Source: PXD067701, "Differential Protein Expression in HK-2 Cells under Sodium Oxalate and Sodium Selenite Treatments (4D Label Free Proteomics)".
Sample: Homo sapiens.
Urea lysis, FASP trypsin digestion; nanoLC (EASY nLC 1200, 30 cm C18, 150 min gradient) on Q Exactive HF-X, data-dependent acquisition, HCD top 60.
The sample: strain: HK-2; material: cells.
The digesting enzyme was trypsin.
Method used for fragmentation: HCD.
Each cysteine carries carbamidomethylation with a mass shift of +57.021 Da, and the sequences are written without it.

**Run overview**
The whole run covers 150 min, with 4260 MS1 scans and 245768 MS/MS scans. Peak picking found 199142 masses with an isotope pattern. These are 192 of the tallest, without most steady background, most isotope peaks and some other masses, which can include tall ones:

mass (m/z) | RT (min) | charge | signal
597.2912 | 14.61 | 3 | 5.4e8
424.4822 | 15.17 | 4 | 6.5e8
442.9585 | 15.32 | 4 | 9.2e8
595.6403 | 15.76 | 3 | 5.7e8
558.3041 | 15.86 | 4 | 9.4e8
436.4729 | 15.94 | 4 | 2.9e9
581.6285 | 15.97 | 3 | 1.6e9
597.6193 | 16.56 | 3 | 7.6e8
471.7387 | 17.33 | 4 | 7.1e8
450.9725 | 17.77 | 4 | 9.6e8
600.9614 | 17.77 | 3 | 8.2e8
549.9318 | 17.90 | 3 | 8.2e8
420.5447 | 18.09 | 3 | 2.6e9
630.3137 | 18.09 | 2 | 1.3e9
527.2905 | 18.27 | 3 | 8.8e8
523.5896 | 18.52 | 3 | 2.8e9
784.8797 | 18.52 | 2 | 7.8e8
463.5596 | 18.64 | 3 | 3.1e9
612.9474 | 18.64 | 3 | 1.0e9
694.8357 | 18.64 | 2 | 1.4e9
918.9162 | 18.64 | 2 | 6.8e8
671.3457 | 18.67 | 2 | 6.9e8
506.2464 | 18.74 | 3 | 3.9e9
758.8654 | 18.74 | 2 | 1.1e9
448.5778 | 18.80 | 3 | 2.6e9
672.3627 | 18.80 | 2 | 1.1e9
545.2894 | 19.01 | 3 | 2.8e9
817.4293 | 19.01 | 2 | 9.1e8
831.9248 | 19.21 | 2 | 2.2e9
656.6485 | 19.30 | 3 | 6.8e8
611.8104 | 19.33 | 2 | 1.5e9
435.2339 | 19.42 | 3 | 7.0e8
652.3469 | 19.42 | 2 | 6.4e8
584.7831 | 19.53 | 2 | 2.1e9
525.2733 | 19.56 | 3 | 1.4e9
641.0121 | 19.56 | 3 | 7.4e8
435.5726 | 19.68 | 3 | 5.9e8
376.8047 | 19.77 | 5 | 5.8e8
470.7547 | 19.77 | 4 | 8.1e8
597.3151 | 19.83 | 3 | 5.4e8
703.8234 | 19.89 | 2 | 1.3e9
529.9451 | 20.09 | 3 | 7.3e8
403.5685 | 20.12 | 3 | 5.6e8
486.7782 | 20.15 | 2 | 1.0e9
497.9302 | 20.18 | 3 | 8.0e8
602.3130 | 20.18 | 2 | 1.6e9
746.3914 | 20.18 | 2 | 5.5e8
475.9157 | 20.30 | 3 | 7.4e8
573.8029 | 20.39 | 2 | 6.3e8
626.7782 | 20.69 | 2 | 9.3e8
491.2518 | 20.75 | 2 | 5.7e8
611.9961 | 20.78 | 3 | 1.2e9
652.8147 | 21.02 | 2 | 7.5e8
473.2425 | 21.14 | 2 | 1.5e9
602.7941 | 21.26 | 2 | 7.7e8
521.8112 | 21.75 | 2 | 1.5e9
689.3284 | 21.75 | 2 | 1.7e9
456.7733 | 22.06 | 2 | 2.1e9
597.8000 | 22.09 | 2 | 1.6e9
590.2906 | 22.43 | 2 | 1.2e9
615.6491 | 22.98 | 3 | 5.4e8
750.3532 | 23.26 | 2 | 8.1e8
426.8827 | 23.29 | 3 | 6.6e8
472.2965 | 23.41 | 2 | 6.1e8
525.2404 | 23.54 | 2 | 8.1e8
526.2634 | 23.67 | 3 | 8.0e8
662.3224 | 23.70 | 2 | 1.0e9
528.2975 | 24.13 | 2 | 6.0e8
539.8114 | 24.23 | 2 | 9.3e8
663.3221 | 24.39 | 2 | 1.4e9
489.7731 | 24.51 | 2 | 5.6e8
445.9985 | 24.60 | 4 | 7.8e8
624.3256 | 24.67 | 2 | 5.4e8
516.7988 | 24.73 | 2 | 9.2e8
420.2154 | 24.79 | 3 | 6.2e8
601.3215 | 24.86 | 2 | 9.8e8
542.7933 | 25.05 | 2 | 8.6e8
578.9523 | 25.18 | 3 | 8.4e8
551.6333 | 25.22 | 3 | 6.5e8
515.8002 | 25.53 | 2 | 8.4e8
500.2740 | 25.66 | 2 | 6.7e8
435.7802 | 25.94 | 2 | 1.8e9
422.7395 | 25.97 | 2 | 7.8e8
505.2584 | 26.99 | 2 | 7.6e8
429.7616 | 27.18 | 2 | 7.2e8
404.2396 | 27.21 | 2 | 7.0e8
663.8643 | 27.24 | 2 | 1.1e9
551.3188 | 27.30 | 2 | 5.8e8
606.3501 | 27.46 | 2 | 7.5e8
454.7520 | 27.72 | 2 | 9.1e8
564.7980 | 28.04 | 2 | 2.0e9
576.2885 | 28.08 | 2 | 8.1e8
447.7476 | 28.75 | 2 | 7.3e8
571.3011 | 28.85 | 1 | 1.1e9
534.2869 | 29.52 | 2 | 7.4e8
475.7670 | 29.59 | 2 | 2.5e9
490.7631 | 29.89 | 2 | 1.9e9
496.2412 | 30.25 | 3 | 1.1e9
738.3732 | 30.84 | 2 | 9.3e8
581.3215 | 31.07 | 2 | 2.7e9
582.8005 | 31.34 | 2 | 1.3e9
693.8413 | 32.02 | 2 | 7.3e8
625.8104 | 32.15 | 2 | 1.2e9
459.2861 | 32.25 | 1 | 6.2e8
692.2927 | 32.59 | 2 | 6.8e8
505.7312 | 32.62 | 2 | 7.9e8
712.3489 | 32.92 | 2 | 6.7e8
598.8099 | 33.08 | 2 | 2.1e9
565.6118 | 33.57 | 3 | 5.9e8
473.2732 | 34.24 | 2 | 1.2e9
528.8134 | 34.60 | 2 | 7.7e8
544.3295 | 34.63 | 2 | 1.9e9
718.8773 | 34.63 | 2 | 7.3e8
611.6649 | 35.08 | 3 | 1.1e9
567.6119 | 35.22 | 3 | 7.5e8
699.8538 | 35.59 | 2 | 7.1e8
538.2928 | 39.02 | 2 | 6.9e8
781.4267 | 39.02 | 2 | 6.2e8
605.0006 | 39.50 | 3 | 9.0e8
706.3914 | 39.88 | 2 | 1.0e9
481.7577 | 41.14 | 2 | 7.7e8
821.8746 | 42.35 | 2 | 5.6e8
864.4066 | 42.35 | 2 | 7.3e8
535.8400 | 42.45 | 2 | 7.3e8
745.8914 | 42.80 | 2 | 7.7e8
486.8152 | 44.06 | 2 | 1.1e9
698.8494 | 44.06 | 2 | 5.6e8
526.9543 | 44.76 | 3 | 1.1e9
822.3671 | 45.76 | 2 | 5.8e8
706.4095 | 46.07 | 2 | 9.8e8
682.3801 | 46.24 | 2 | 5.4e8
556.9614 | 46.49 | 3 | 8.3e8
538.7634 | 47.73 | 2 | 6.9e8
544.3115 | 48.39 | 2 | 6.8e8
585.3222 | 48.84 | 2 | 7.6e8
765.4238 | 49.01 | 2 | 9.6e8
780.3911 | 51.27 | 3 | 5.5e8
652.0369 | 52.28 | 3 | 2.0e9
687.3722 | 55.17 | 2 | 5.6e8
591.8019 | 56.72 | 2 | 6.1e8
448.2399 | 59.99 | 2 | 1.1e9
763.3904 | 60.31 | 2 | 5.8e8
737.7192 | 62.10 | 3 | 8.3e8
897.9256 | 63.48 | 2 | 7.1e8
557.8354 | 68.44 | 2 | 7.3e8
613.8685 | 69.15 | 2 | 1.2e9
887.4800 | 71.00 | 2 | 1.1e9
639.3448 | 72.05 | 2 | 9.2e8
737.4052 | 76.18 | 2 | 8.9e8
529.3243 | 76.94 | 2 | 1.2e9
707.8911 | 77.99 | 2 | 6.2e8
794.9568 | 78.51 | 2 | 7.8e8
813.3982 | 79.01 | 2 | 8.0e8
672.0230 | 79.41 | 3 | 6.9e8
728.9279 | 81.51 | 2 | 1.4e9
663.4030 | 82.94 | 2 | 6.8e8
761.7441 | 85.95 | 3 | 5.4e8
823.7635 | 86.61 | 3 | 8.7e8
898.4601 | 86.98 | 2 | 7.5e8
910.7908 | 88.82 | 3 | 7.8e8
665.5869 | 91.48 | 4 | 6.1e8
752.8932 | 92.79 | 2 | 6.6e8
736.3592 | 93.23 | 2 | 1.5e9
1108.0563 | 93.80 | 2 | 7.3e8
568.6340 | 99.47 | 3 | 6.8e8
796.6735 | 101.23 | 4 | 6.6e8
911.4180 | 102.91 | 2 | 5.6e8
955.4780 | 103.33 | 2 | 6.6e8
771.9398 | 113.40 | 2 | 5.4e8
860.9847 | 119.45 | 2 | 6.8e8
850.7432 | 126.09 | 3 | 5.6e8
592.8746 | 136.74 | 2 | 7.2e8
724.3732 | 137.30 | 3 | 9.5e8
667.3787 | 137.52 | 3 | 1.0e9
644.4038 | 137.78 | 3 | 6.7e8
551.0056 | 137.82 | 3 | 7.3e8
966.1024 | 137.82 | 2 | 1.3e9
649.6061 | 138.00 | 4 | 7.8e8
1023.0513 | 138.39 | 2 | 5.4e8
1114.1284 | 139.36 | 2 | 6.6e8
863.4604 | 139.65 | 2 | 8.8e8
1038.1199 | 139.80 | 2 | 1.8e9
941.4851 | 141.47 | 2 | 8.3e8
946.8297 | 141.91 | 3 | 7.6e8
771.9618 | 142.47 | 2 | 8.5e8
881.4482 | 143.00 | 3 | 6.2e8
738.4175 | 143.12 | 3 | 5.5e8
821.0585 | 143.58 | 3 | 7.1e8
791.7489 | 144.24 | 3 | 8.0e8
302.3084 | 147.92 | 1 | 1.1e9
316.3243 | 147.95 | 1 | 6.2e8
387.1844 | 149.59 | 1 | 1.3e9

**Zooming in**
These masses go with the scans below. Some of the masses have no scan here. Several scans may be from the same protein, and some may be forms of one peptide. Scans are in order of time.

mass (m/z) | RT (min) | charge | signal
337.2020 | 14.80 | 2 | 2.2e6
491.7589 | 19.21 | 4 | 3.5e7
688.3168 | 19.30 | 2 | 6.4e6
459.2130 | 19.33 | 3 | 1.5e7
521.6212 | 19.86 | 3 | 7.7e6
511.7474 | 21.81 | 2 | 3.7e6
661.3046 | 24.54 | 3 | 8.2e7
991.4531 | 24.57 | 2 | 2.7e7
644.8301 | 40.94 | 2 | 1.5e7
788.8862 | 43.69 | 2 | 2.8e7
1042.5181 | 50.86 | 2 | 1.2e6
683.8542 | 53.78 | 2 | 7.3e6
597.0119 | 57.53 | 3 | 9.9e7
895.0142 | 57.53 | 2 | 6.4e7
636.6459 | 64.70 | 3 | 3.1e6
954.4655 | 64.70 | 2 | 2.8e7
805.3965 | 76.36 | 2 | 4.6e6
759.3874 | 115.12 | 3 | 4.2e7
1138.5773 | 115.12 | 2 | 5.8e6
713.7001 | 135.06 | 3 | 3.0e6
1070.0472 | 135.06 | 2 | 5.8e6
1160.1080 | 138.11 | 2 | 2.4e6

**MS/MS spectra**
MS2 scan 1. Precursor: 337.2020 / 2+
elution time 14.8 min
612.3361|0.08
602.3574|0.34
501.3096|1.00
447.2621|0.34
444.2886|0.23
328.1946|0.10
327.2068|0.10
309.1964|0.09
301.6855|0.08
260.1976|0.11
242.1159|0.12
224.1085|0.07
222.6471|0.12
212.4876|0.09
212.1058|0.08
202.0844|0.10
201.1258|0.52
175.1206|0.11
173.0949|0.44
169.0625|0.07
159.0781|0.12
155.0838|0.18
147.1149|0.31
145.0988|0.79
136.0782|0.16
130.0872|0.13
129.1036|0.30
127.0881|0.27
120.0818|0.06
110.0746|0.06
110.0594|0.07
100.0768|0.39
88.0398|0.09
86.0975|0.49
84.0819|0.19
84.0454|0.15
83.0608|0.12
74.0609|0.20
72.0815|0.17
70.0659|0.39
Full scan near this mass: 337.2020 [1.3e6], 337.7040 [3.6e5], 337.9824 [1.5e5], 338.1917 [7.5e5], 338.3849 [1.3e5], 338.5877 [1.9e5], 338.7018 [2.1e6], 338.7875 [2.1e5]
Plausible peptides:
1. ATGPSIK (98%)
From: Small ribosomal subunit protein RACK1 (RACK1, P63244)
Ions assigned:
m/z 147.1149: y1+
m/z 260.1976: y2+
m/z 444.2886: y4+
m/z 222.6471: y4++
m/z 501.3096: y5+
m/z 602.3574: y6+
m/z 301.6855: y6++
m/z 173.0949: b2+
m/z 129.1036: y1-H2O+
m/z 130.0872: y1-NH3+
m/z 155.0838: b2-H2O+
m/z 212.1058: b3-H2O+
m/z 145.0988: a2+
m/z 328.1946: p-H2O++
m/z 159.0781: TG internal
m/z 201.1258: SI internal
m/z 242.1159: GPS internal
m/z 70.0659: Imm-P
m/z 74.0609: Imm-T
m/z 84.0819: Imm-K-NH3
m/z 86.0975: Imm-L/I

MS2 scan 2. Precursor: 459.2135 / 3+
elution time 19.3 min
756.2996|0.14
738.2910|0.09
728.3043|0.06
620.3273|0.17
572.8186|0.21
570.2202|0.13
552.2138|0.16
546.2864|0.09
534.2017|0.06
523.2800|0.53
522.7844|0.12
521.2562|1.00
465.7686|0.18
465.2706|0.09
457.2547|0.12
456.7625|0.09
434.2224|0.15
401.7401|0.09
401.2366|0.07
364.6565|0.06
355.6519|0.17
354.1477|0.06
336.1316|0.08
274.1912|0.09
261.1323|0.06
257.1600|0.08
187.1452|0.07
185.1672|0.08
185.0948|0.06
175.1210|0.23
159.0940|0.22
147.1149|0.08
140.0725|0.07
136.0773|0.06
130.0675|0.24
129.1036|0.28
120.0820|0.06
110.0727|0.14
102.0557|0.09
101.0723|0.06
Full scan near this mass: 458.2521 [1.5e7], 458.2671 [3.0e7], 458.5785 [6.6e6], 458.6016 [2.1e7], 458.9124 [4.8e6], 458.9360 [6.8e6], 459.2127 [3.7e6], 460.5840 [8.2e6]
Plausible peptides:
1. ESHSEWVSCVR (99%)
From: Small ribosomal subunit protein RACK1 (RACK1, P63244)
Ions assigned:
m/z 175.1210: y1+
m/z 274.1912: y2+
m/z 434.2224: y3+
m/z 521.2562: y4+
m/z 261.1323: y4++
m/z 620.3273: y5+
m/z 354.1477: b3+
m/z 570.2202: b5+
m/z 756.2996: b6+
m/z 257.1600: y2-NH3+
m/z 336.1316: b3-H2O+
m/z 552.2138: b5-H2O+
m/z 738.2910: b6-H2O+
m/z 102.0557: a1+
m/z 728.3043: a6+
m/z 110.0727: Imm-H
m/z 159.0940: Imm-W

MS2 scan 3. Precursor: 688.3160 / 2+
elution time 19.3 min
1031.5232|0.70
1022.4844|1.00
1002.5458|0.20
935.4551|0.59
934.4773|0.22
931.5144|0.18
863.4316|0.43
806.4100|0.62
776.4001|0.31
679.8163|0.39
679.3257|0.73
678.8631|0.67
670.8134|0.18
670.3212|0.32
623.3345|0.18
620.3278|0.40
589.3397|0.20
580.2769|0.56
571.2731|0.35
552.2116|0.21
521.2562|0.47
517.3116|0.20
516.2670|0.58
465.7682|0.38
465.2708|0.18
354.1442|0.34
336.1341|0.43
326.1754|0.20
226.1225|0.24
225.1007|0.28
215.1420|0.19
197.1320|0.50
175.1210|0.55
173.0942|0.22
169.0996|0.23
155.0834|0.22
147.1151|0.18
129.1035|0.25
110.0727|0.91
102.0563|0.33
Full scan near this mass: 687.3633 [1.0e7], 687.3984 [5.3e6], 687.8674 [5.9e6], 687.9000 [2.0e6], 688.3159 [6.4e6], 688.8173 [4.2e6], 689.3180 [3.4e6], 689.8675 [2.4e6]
Same neutral mass as scan 2, in a different charge state and at about the same time. The peaks in common include that scan's b3+, y1+, y4+ and y5+.
Plausible peptides:
1. ESHSEWVSCVR (99%)
From: Small ribosomal subunit protein RACK1 (RACK1, P63244)
Ions assigned:
m/z 175.1210: y1+
m/z 521.2562: y4+
m/z 620.3278: y5+
m/z 806.4100: y6+
m/z 935.4551: y7+
m/z 1022.4844: y8+
m/z 580.2769: y9++
m/z 354.1442: b3+
m/z 571.2731: y9-H2O++
m/z 336.1341: b3-H2O+
m/z 552.2116: b5-H2O+
m/z 102.0563: a1+
m/z 225.1007: SH internal
m/z 110.0727: Imm-H

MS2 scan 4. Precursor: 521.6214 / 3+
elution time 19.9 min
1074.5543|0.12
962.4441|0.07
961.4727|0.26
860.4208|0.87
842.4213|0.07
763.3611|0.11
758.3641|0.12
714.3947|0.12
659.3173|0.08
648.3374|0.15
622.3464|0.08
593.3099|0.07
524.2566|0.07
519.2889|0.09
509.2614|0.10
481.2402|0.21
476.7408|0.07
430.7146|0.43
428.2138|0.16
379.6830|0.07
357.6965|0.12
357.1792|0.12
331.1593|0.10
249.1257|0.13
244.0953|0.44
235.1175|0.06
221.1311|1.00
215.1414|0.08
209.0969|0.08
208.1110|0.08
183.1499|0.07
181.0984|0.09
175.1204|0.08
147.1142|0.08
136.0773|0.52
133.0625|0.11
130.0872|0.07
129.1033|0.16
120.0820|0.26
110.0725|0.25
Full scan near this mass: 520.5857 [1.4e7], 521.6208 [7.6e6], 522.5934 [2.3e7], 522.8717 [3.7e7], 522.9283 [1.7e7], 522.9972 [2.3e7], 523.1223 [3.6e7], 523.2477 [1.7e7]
Plausible peptides:
1. VDELKQEVISTSSK (80%)
2. another sequence or form (20%)
From: Small ribosomal subunit protein RACK1 (RACK1, P63244), if the peptide is right
Ions assigned:
m/z 147.1142: y1+
m/z 509.2614: y5+
m/z 622.3464: y6+
m/z 842.4213: b7+
m/z 129.1033: y1-H2O+
m/z 130.0872: y1-NH3+
m/z 961.4727: y9-NH3+
m/z 481.2402: y9-NH3++
m/z 519.2889: b9-NH3++

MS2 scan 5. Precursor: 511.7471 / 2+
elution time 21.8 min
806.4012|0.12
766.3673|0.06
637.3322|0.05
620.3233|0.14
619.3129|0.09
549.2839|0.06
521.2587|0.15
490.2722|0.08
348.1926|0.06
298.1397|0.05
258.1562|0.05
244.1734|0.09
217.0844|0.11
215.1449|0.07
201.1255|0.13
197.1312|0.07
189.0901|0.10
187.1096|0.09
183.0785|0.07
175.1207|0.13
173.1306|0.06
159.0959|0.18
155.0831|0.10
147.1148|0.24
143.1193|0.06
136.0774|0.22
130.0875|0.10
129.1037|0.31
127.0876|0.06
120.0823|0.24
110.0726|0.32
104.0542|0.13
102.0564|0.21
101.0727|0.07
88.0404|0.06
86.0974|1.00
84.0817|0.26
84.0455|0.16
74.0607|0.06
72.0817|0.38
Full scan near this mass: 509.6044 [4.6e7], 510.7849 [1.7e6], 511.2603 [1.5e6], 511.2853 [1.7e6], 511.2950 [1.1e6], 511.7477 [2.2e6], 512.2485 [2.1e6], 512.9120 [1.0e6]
Compared with scan 3, the neutral mass is about 353.14 Da lighter. Recurring here: scan 3's y1+, y4+, y5+ and y6+.
Plausible peptides:
1. SEWVSCVR (75%)
2. another sequence or form (25%)
From: Small ribosomal subunit protein RACK1 (RACK1, P63244), if the peptide is right
Ions assigned:
m/z 175.1207: y1+
m/z 521.2587: y4+
m/z 620.3233: y5+
m/z 806.4012: y6+
m/z 217.0844: b2+
m/z 189.0901: a2+
m/z 72.0817: Imm-V
m/z 84.0455: Imm-E-H2O
m/z 102.0564: Imm-E
m/z 159.0959: Imm-W

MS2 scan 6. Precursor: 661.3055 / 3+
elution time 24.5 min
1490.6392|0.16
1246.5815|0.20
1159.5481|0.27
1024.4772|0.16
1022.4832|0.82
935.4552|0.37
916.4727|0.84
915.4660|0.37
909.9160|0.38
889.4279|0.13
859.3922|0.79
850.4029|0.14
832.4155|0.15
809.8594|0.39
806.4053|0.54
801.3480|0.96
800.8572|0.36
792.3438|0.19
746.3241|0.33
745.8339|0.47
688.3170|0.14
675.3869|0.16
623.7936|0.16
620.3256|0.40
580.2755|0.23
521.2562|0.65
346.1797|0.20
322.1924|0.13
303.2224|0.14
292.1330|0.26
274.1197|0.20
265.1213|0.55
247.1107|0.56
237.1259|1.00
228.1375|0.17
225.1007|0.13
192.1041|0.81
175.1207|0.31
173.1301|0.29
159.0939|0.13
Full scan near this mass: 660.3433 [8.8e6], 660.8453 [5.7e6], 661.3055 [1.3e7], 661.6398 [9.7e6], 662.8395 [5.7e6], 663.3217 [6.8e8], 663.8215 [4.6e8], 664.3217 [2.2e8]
Against scan 2, the neutral mass is about 606.28 Da heavier. The peaks in common include scan 2's y1+, y4+ and y5+.
Plausible peptides:
1. YTVQDESHSEWVSCVR (99%)
From: Small ribosomal subunit protein RACK1 (RACK1, P63244)
Ions assigned:
m/z 175.1207: y1+
m/z 521.2562: y4+
m/z 620.3256: y5+
m/z 806.4053: y6+
m/z 935.4552: y7+
m/z 1022.4832: y8+
m/z 1159.5481: y9+
m/z 580.2755: y9++
m/z 1246.5815: y10+
m/z 623.7936: y10++
m/z 688.3170: y11++
m/z 1490.6392: y12+
m/z 745.8339: y12++
m/z 809.8594: y13++
m/z 859.3922: y14++
m/z 909.9160: y15++
m/z 265.1213: b2+
m/z 800.8572: y13-H2O++
m/z 801.3480: y13-NH3++
m/z 247.1107: b2-H2O+
m/z 346.1797: b3-H2O+
m/z 237.1259: a2+
m/z 225.1007: SH internal
m/z 228.1375: VQ internal
m/z 159.0939: Imm-W

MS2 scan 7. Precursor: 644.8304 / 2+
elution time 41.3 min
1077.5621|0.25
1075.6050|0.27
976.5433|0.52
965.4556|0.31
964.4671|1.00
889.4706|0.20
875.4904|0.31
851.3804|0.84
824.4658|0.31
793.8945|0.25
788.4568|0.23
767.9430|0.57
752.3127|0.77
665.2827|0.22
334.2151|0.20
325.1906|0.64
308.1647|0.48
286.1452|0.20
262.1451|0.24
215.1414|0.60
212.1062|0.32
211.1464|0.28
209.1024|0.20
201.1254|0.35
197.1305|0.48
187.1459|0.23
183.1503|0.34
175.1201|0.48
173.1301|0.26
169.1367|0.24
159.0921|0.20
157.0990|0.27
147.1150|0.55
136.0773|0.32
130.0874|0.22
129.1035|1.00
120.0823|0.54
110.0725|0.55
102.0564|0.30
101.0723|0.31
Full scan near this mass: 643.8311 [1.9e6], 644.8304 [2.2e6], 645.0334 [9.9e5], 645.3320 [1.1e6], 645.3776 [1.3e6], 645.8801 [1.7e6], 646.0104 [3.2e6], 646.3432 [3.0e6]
Plausible peptides:
1. NPIIVSCGWDK (99%)
From: Small ribosomal subunit protein RACK1 (RACK1, P63244)
Ions assigned:
m/z 147.1150: y1+
m/z 262.1451: y2+
m/z 665.2827: y5+
m/z 752.3127: y6+
m/z 851.3804: y7+
m/z 964.4671: y8+
m/z 1077.5621: y9+
m/z 212.1062: b2+
m/z 325.1906: b3+
m/z 129.1035: y1-H2O+
m/z 130.0874: y1-NH3+
m/z 308.1647: b3-NH3+
m/z 159.0921: Imm-W

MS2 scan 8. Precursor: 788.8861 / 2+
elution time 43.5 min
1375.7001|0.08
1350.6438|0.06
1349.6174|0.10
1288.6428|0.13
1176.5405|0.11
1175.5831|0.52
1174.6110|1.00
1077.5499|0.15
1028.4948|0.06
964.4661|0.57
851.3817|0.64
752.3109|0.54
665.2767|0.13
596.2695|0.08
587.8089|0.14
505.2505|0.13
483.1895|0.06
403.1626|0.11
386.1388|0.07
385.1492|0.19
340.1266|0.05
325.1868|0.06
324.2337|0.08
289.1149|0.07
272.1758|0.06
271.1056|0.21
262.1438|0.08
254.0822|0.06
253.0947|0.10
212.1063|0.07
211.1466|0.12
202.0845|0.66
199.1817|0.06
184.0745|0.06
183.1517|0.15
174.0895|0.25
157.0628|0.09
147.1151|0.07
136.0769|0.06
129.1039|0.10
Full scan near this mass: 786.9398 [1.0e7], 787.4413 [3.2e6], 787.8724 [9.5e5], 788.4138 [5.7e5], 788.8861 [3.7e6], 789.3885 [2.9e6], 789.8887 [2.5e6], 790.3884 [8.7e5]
Relative to scan 7, this peptide measures about 288.11 Da heavier. The peaks in common include that scan's y1+, y2+, y5+, y6+, y7+, y8+ and y9+.
Plausible peptides:
1. NSSNPIIVSCGWDK (99%)
From: Small ribosomal subunit protein RACK1 (RACK1, P63244)
Ions assigned:
m/z 147.1151: y1+
m/z 262.1438: y2+
m/z 505.2505: y4+
m/z 665.2767: y5+
m/z 752.3109: y6+
m/z 851.3817: y7+
m/z 964.4661: y8+
m/z 1077.5499: y9+
m/z 1174.6110: y10+
m/z 587.8089: y10++
m/z 1288.6428: y11+
m/z 1375.7001: y12+
m/z 202.0845: b2+
m/z 289.1149: b3+
m/z 403.1626: b4+
m/z 129.1039: y1-H2O+
m/z 184.0745: b2-H2O+
m/z 271.1056: b3-H2O+
m/z 385.1492: b4-H2O+
m/z 386.1388: b4-NH3+
m/z 483.1895: b5-NH3+
m/z 596.2695: b6-NH3+
m/z 174.0895: a2+
m/z 183.1517: PI-CO internal
m/z 211.1466: PI internal
m/z 212.1063: NP internal
m/z 324.2337: PII internal

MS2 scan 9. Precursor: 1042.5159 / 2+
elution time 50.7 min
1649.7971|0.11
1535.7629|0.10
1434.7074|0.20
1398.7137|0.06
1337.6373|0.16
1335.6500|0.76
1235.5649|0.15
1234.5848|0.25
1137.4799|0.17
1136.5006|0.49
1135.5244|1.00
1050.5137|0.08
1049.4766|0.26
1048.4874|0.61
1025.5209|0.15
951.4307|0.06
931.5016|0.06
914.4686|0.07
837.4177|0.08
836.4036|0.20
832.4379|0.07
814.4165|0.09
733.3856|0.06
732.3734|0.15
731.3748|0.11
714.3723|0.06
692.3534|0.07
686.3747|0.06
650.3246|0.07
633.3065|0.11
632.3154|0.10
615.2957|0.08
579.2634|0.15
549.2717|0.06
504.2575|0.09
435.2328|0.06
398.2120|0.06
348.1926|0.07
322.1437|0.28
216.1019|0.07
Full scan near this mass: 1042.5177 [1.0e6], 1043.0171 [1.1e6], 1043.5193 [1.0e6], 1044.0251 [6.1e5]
Plausible peptides:
1. TGYLNTVTVSPDGSLCASGGK (99%)
From: Small ribosomal subunit protein RACK1 (RACK1, P63244)
Ions assigned:
m/z 348.1926: y4+
m/z 579.2634: y6+
m/z 692.3534: y7+
m/z 836.4036: y9+
m/z 951.4307: y10+
m/z 1048.4874: y11+
m/z 1135.5244: y12+
m/z 1234.5848: y13+
m/z 1335.6500: y14+
m/z 1434.7074: y15+
m/z 1535.7629: y16+
m/z 1649.7971: y17+
m/z 322.1437: b3+
m/z 435.2328: b4+
m/z 549.2717: b5+
m/z 650.3246: b6+
m/z 632.3154: b6-H2O+
m/z 731.3748: b7-H2O+
m/z 732.3734: b7-NH3+
m/z 832.4379: b8-H2O+
m/z 931.5016: b9-H2O+
m/z 216.1019: NT internal

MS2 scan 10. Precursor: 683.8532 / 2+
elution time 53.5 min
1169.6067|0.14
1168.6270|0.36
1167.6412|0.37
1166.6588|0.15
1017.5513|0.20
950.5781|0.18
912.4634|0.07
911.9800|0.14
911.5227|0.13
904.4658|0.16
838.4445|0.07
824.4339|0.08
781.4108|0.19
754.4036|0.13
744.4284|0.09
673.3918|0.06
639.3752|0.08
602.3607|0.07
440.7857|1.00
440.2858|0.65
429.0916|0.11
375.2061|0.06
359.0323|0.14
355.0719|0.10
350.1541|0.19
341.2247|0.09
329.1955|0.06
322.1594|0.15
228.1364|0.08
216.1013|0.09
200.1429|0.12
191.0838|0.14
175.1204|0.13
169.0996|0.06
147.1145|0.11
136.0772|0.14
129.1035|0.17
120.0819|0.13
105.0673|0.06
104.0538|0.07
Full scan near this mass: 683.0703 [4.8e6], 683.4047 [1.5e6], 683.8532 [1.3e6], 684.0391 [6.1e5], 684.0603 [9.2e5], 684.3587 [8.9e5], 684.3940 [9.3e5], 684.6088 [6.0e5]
Plausible peptides:
1. YWLCAATGPSIK (99%)
From: Small ribosomal subunit protein RACK1 (RACK1, P63244)
Ions assigned:
m/z 147.1145: y1+
m/z 602.3607: y6+
m/z 673.3918: y7+
m/z 744.4284: y8+
m/z 904.4658: y9+
m/z 1017.5513: y10+
m/z 350.1541: b2+
m/z 129.1035: y1-H2O+
m/z 322.1594: a2+
m/z 136.0772: Imm-Y

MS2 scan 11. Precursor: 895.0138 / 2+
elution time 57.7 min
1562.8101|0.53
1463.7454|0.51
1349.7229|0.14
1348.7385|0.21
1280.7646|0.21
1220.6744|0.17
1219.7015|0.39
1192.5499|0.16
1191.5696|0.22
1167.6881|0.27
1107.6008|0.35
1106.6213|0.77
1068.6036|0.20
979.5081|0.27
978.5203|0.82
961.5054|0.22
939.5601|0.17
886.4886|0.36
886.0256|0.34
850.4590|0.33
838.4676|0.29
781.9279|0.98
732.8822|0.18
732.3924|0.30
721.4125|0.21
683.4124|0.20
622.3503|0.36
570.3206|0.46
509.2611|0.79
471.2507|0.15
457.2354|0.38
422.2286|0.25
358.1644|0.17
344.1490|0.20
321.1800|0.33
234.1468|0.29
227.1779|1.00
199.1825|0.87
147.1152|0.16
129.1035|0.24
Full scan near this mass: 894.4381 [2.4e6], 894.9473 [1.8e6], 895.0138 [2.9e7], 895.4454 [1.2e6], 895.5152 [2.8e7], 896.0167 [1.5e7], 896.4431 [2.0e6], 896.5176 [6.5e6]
Plausible peptides:
1. IIVDELKQEVISTSSK (99%)
From: Small ribosomal subunit protein RACK1 (RACK1, P63244)
Ions assigned:
m/z 147.1152: y1+
m/z 234.1468: y2+
m/z 321.1800: y3+
m/z 422.2286: y4+
m/z 509.2611: y5+
m/z 622.3503: y6+
m/z 721.4125: y7+
m/z 850.4590: y8+
m/z 978.5203: y9+
m/z 1106.6213: y10+
m/z 1219.7015: y11+
m/z 1348.7385: y12+
m/z 732.3924: y13++
m/z 781.9279: y14++
m/z 838.4676: y15++
m/z 227.1779: b2+
m/z 570.3206: b5+
m/z 683.4124: b6+
m/z 939.5601: b8+
m/z 1068.6036: b9+
m/z 1167.6881: b10+
m/z 1280.7646: b11+
m/z 129.1035: y1-H2O+
m/z 961.5054: y9-NH3+
m/z 199.1825: a2+
m/z 886.4886: p-NH3++
m/z 344.1490: VDE internal
m/z 358.1644: DEL internal
m/z 457.2354: IVDE internal

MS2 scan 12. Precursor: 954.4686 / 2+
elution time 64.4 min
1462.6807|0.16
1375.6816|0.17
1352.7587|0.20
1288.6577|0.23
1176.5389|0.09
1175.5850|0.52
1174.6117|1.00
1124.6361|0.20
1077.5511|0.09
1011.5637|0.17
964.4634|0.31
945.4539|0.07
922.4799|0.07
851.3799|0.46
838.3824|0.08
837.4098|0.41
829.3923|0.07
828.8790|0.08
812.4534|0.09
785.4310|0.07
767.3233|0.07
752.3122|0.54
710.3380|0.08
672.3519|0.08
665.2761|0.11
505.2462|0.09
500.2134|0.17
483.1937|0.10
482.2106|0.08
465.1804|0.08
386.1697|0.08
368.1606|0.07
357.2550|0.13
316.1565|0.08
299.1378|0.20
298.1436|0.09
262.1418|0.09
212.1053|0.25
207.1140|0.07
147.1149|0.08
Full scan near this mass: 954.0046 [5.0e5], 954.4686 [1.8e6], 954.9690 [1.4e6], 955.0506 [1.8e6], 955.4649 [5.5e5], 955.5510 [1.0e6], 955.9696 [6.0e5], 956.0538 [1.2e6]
Relative to scan 8, the neutral mass is about 331.16 Da heavier. The peaks in common include that scan's y5+, y6+, y7+, y8+, y9+, y10+, y11+ and y12+.
Plausible peptides:
1. FSPNSSNPIIVSCGWDK (99%)
From: Small ribosomal subunit protein RACK1 (RACK1, P63244)
Ions assigned:
m/z 147.1149: y1+
m/z 262.1418: y2+
m/z 505.2462: y4+
m/z 665.2761: y5+
m/z 752.3122: y6+
m/z 851.3799: y7+
m/z 964.4634: y8+
m/z 1077.5511: y9+
m/z 1174.6117: y10+
m/z 1288.6577: y11+
m/z 1375.6816: y12+
m/z 837.4098: y15++
m/z 207.1140: a2+
m/z 945.4539: p-H2O++
m/z 212.1053: PN internal
m/z 299.1378: SPN internal
m/z 386.1697: SPNS internal
m/z 500.2134: PNSSN internal

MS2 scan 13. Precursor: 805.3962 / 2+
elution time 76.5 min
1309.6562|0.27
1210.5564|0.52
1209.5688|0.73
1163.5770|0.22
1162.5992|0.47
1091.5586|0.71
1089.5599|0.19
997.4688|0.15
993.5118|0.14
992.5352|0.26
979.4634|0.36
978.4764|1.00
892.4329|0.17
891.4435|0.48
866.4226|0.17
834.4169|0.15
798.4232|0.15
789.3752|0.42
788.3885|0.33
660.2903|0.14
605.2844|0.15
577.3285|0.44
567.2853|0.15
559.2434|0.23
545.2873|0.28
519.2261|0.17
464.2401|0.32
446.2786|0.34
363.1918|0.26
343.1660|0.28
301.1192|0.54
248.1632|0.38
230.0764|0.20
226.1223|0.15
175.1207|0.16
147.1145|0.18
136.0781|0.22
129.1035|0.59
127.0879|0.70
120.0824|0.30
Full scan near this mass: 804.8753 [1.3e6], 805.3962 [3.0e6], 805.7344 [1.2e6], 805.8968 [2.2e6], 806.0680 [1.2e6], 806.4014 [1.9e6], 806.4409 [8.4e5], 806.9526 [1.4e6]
Plausible peptides:
1. DGQFALSGSWDGTLR (99%)
From: Small ribosomal subunit protein RACK1 (RACK1, P63244)
Ions assigned:
m/z 175.1207: y1+
m/z 446.2786: y4+
m/z 834.4169: y7+
m/z 891.4435: y8+
m/z 978.4764: y9+
m/z 1091.5586: y10+
m/z 1162.5992: y11+
m/z 1309.6562: y12+
m/z 301.1192: b3+
m/z 519.2261: b5+
m/z 120.0824: Imm-F

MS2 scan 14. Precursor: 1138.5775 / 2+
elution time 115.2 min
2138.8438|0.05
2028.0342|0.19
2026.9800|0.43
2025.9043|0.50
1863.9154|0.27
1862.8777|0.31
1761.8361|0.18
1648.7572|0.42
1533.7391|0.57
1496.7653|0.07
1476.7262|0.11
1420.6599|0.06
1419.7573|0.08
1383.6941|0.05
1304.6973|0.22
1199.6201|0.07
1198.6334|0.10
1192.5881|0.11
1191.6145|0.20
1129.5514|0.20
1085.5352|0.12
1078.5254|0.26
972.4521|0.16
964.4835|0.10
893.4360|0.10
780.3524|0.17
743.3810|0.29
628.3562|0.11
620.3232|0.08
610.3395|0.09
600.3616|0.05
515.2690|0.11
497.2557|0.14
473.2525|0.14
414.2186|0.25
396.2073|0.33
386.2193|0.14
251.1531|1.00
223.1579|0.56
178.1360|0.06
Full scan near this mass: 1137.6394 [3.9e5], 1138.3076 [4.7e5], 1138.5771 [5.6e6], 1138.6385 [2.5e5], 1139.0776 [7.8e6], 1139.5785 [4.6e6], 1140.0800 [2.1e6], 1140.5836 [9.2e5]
Plausible peptides:
1. HLYTLDGGDIINALCFSPNR (99%)
From: Small ribosomal subunit protein RACK1 (RACK1, P63244)
Ions assigned:
m/z 386.2193: y3+
m/z 473.2525: y4+
m/z 620.3232: y5+
m/z 780.3524: y6+
m/z 893.4360: y7+
m/z 964.4835: y8+
m/z 1078.5254: y9+
m/z 1191.6145: y10+
m/z 1304.6973: y11+
m/z 1476.7262: y13+
m/z 1533.7391: y14+
m/z 1648.7572: y15+
m/z 1761.8361: y16+
m/z 251.1531: b2+
m/z 414.2186: b3+
m/z 515.2690: b4+
m/z 628.3562: b5+
m/z 743.3810: b6+
m/z 972.4521: b9+
m/z 1085.5352: b10+
m/z 1198.6334: b11+
m/z 1383.6941: b13+
m/z 1496.7653: b14+
m/z 396.2073: b3-H2O+
m/z 497.2557: b4-H2O+
m/z 610.3395: b5-H2O+
m/z 223.1579: a2+
m/z 600.3616: a5+
m/z 1129.5514: p-H2O++

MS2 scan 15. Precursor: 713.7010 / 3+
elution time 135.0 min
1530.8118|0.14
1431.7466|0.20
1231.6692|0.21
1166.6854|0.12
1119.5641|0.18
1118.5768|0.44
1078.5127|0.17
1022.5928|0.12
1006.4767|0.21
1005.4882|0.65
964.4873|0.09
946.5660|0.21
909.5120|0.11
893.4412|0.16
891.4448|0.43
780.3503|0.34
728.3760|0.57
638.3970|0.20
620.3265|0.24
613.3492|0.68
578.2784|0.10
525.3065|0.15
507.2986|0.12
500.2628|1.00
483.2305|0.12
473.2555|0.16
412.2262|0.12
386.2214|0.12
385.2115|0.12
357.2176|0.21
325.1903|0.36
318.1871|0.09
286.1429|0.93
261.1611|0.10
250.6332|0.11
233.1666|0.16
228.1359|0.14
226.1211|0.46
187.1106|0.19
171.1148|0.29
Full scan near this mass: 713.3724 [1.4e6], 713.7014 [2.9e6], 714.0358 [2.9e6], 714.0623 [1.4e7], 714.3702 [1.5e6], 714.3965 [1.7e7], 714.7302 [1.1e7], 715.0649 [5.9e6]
Against scan 14, the neutral mass is about 137.06 Da lighter. Recurring here: that scan's y3+, y4+, y5+, y6+, y7+, y8+ and y9+.
Plausible peptides:
1. LYTLDGGDIINALCFSPNR (90%)
From: Small ribosomal subunit protein RACK1 (RACK1, P63244)
Ions assigned:
m/z 386.2214: y3+
m/z 473.2555: y4+
m/z 620.3265: y5+
m/z 780.3503: y6+
m/z 893.4412: y7+
m/z 964.4873: y8+
m/z 1078.5127: y9+

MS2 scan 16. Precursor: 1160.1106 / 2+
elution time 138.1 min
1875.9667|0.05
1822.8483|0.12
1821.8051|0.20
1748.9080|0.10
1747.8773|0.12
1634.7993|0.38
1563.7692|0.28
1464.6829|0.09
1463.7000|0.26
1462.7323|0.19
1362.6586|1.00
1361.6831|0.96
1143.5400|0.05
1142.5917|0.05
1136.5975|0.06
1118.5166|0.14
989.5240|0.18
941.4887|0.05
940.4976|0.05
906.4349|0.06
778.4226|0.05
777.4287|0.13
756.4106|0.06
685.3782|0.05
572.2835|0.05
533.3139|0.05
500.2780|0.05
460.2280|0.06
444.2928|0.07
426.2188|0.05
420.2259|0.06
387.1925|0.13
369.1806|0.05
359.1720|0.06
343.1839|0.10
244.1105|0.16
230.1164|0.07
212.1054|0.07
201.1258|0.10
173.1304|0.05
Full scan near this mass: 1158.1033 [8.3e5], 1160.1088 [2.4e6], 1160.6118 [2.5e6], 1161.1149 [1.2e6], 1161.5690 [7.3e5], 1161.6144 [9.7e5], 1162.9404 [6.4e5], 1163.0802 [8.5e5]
Plausible peptides:
1. GWVTQIATTPQFPDMILSASR (99%)
From: Small ribosomal subunit protein RACK1 (RACK1, P63244)
Ions assigned:
m/z 420.2259: y4+
m/z 533.3139: y5+
m/z 777.4287: y7+
m/z 989.5240: y9+
m/z 1136.5975: y10+
m/z 1361.6831: y12+
m/z 1462.7323: y13+
m/z 1563.7692: y14+
m/z 1634.7993: y15+
m/z 1747.8773: y16+
m/z 1875.9667: y17+
m/z 244.1105: b2+
m/z 572.2835: b5+
m/z 685.3782: b6+
m/z 756.4106: b7+
m/z 426.2188: b4-H2O+
m/z 940.4976: b9-H2O+
m/z 941.4887: b9-NH3+
m/z 173.1304: VT-CO internal
m/z 201.1258: VT internal

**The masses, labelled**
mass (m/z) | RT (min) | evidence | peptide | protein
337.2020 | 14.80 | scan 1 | ATGPSIK | RACK1
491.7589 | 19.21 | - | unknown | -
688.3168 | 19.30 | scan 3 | ESHSEWVSCVR | RACK1
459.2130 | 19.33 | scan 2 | ESHSEWVSCVR | RACK1
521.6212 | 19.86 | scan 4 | VDELKQEVISTSSK (uncertain) | RACK1, if the peptide is right
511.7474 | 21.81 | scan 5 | SEWVSCVR (uncertain) | RACK1, if the peptide is right
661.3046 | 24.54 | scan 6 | YTVQDESHSEWVSCVR | RACK1
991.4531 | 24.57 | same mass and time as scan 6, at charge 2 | YTVQDESHSEWVSCVR | RACK1
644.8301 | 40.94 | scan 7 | NPIIVSCGWDK | RACK1
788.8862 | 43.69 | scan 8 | NSSNPIIVSCGWDK | RACK1
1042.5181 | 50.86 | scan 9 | TGYLNTVTVSPDGSLCASGGK | RACK1
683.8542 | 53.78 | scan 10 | YWLCAATGPSIK | RACK1
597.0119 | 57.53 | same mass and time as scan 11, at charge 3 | IIVDELKQEVISTSSK | RACK1
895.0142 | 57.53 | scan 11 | IIVDELKQEVISTSSK | RACK1
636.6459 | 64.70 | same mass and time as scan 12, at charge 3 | FSPNSSNPIIVSCGWDK | RACK1
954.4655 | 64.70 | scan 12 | FSPNSSNPIIVSCGWDK | RACK1
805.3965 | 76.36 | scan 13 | DGQFALSGSWDGTLR | RACK1
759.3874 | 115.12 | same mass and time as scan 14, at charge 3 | HLYTLDGGDIINALCFSPNR | RACK1
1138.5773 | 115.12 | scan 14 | HLYTLDGGDIINALCFSPNR | RACK1
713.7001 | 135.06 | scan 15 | LYTLDGGDIINALCFSPNR | RACK1
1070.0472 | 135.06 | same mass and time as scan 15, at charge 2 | LYTLDGGDIINALCFSPNR | RACK1
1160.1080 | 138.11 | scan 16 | GWVTQIATTPQFPDMILSASR | RACK1

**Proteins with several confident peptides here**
- Scans 1, 2, 3, 6, 7, 8, 9, 10, 11, 12, 13, 14, 15 and 16: 13 peptides of Small ribosomal subunit protein RACK1 (RACK1, P63244). These scans cover residues 16-36, 74-88, 140-172, 192-212, 226-257 and 265-280 of its 317 residues. Scans 4 and 5 may belong here too.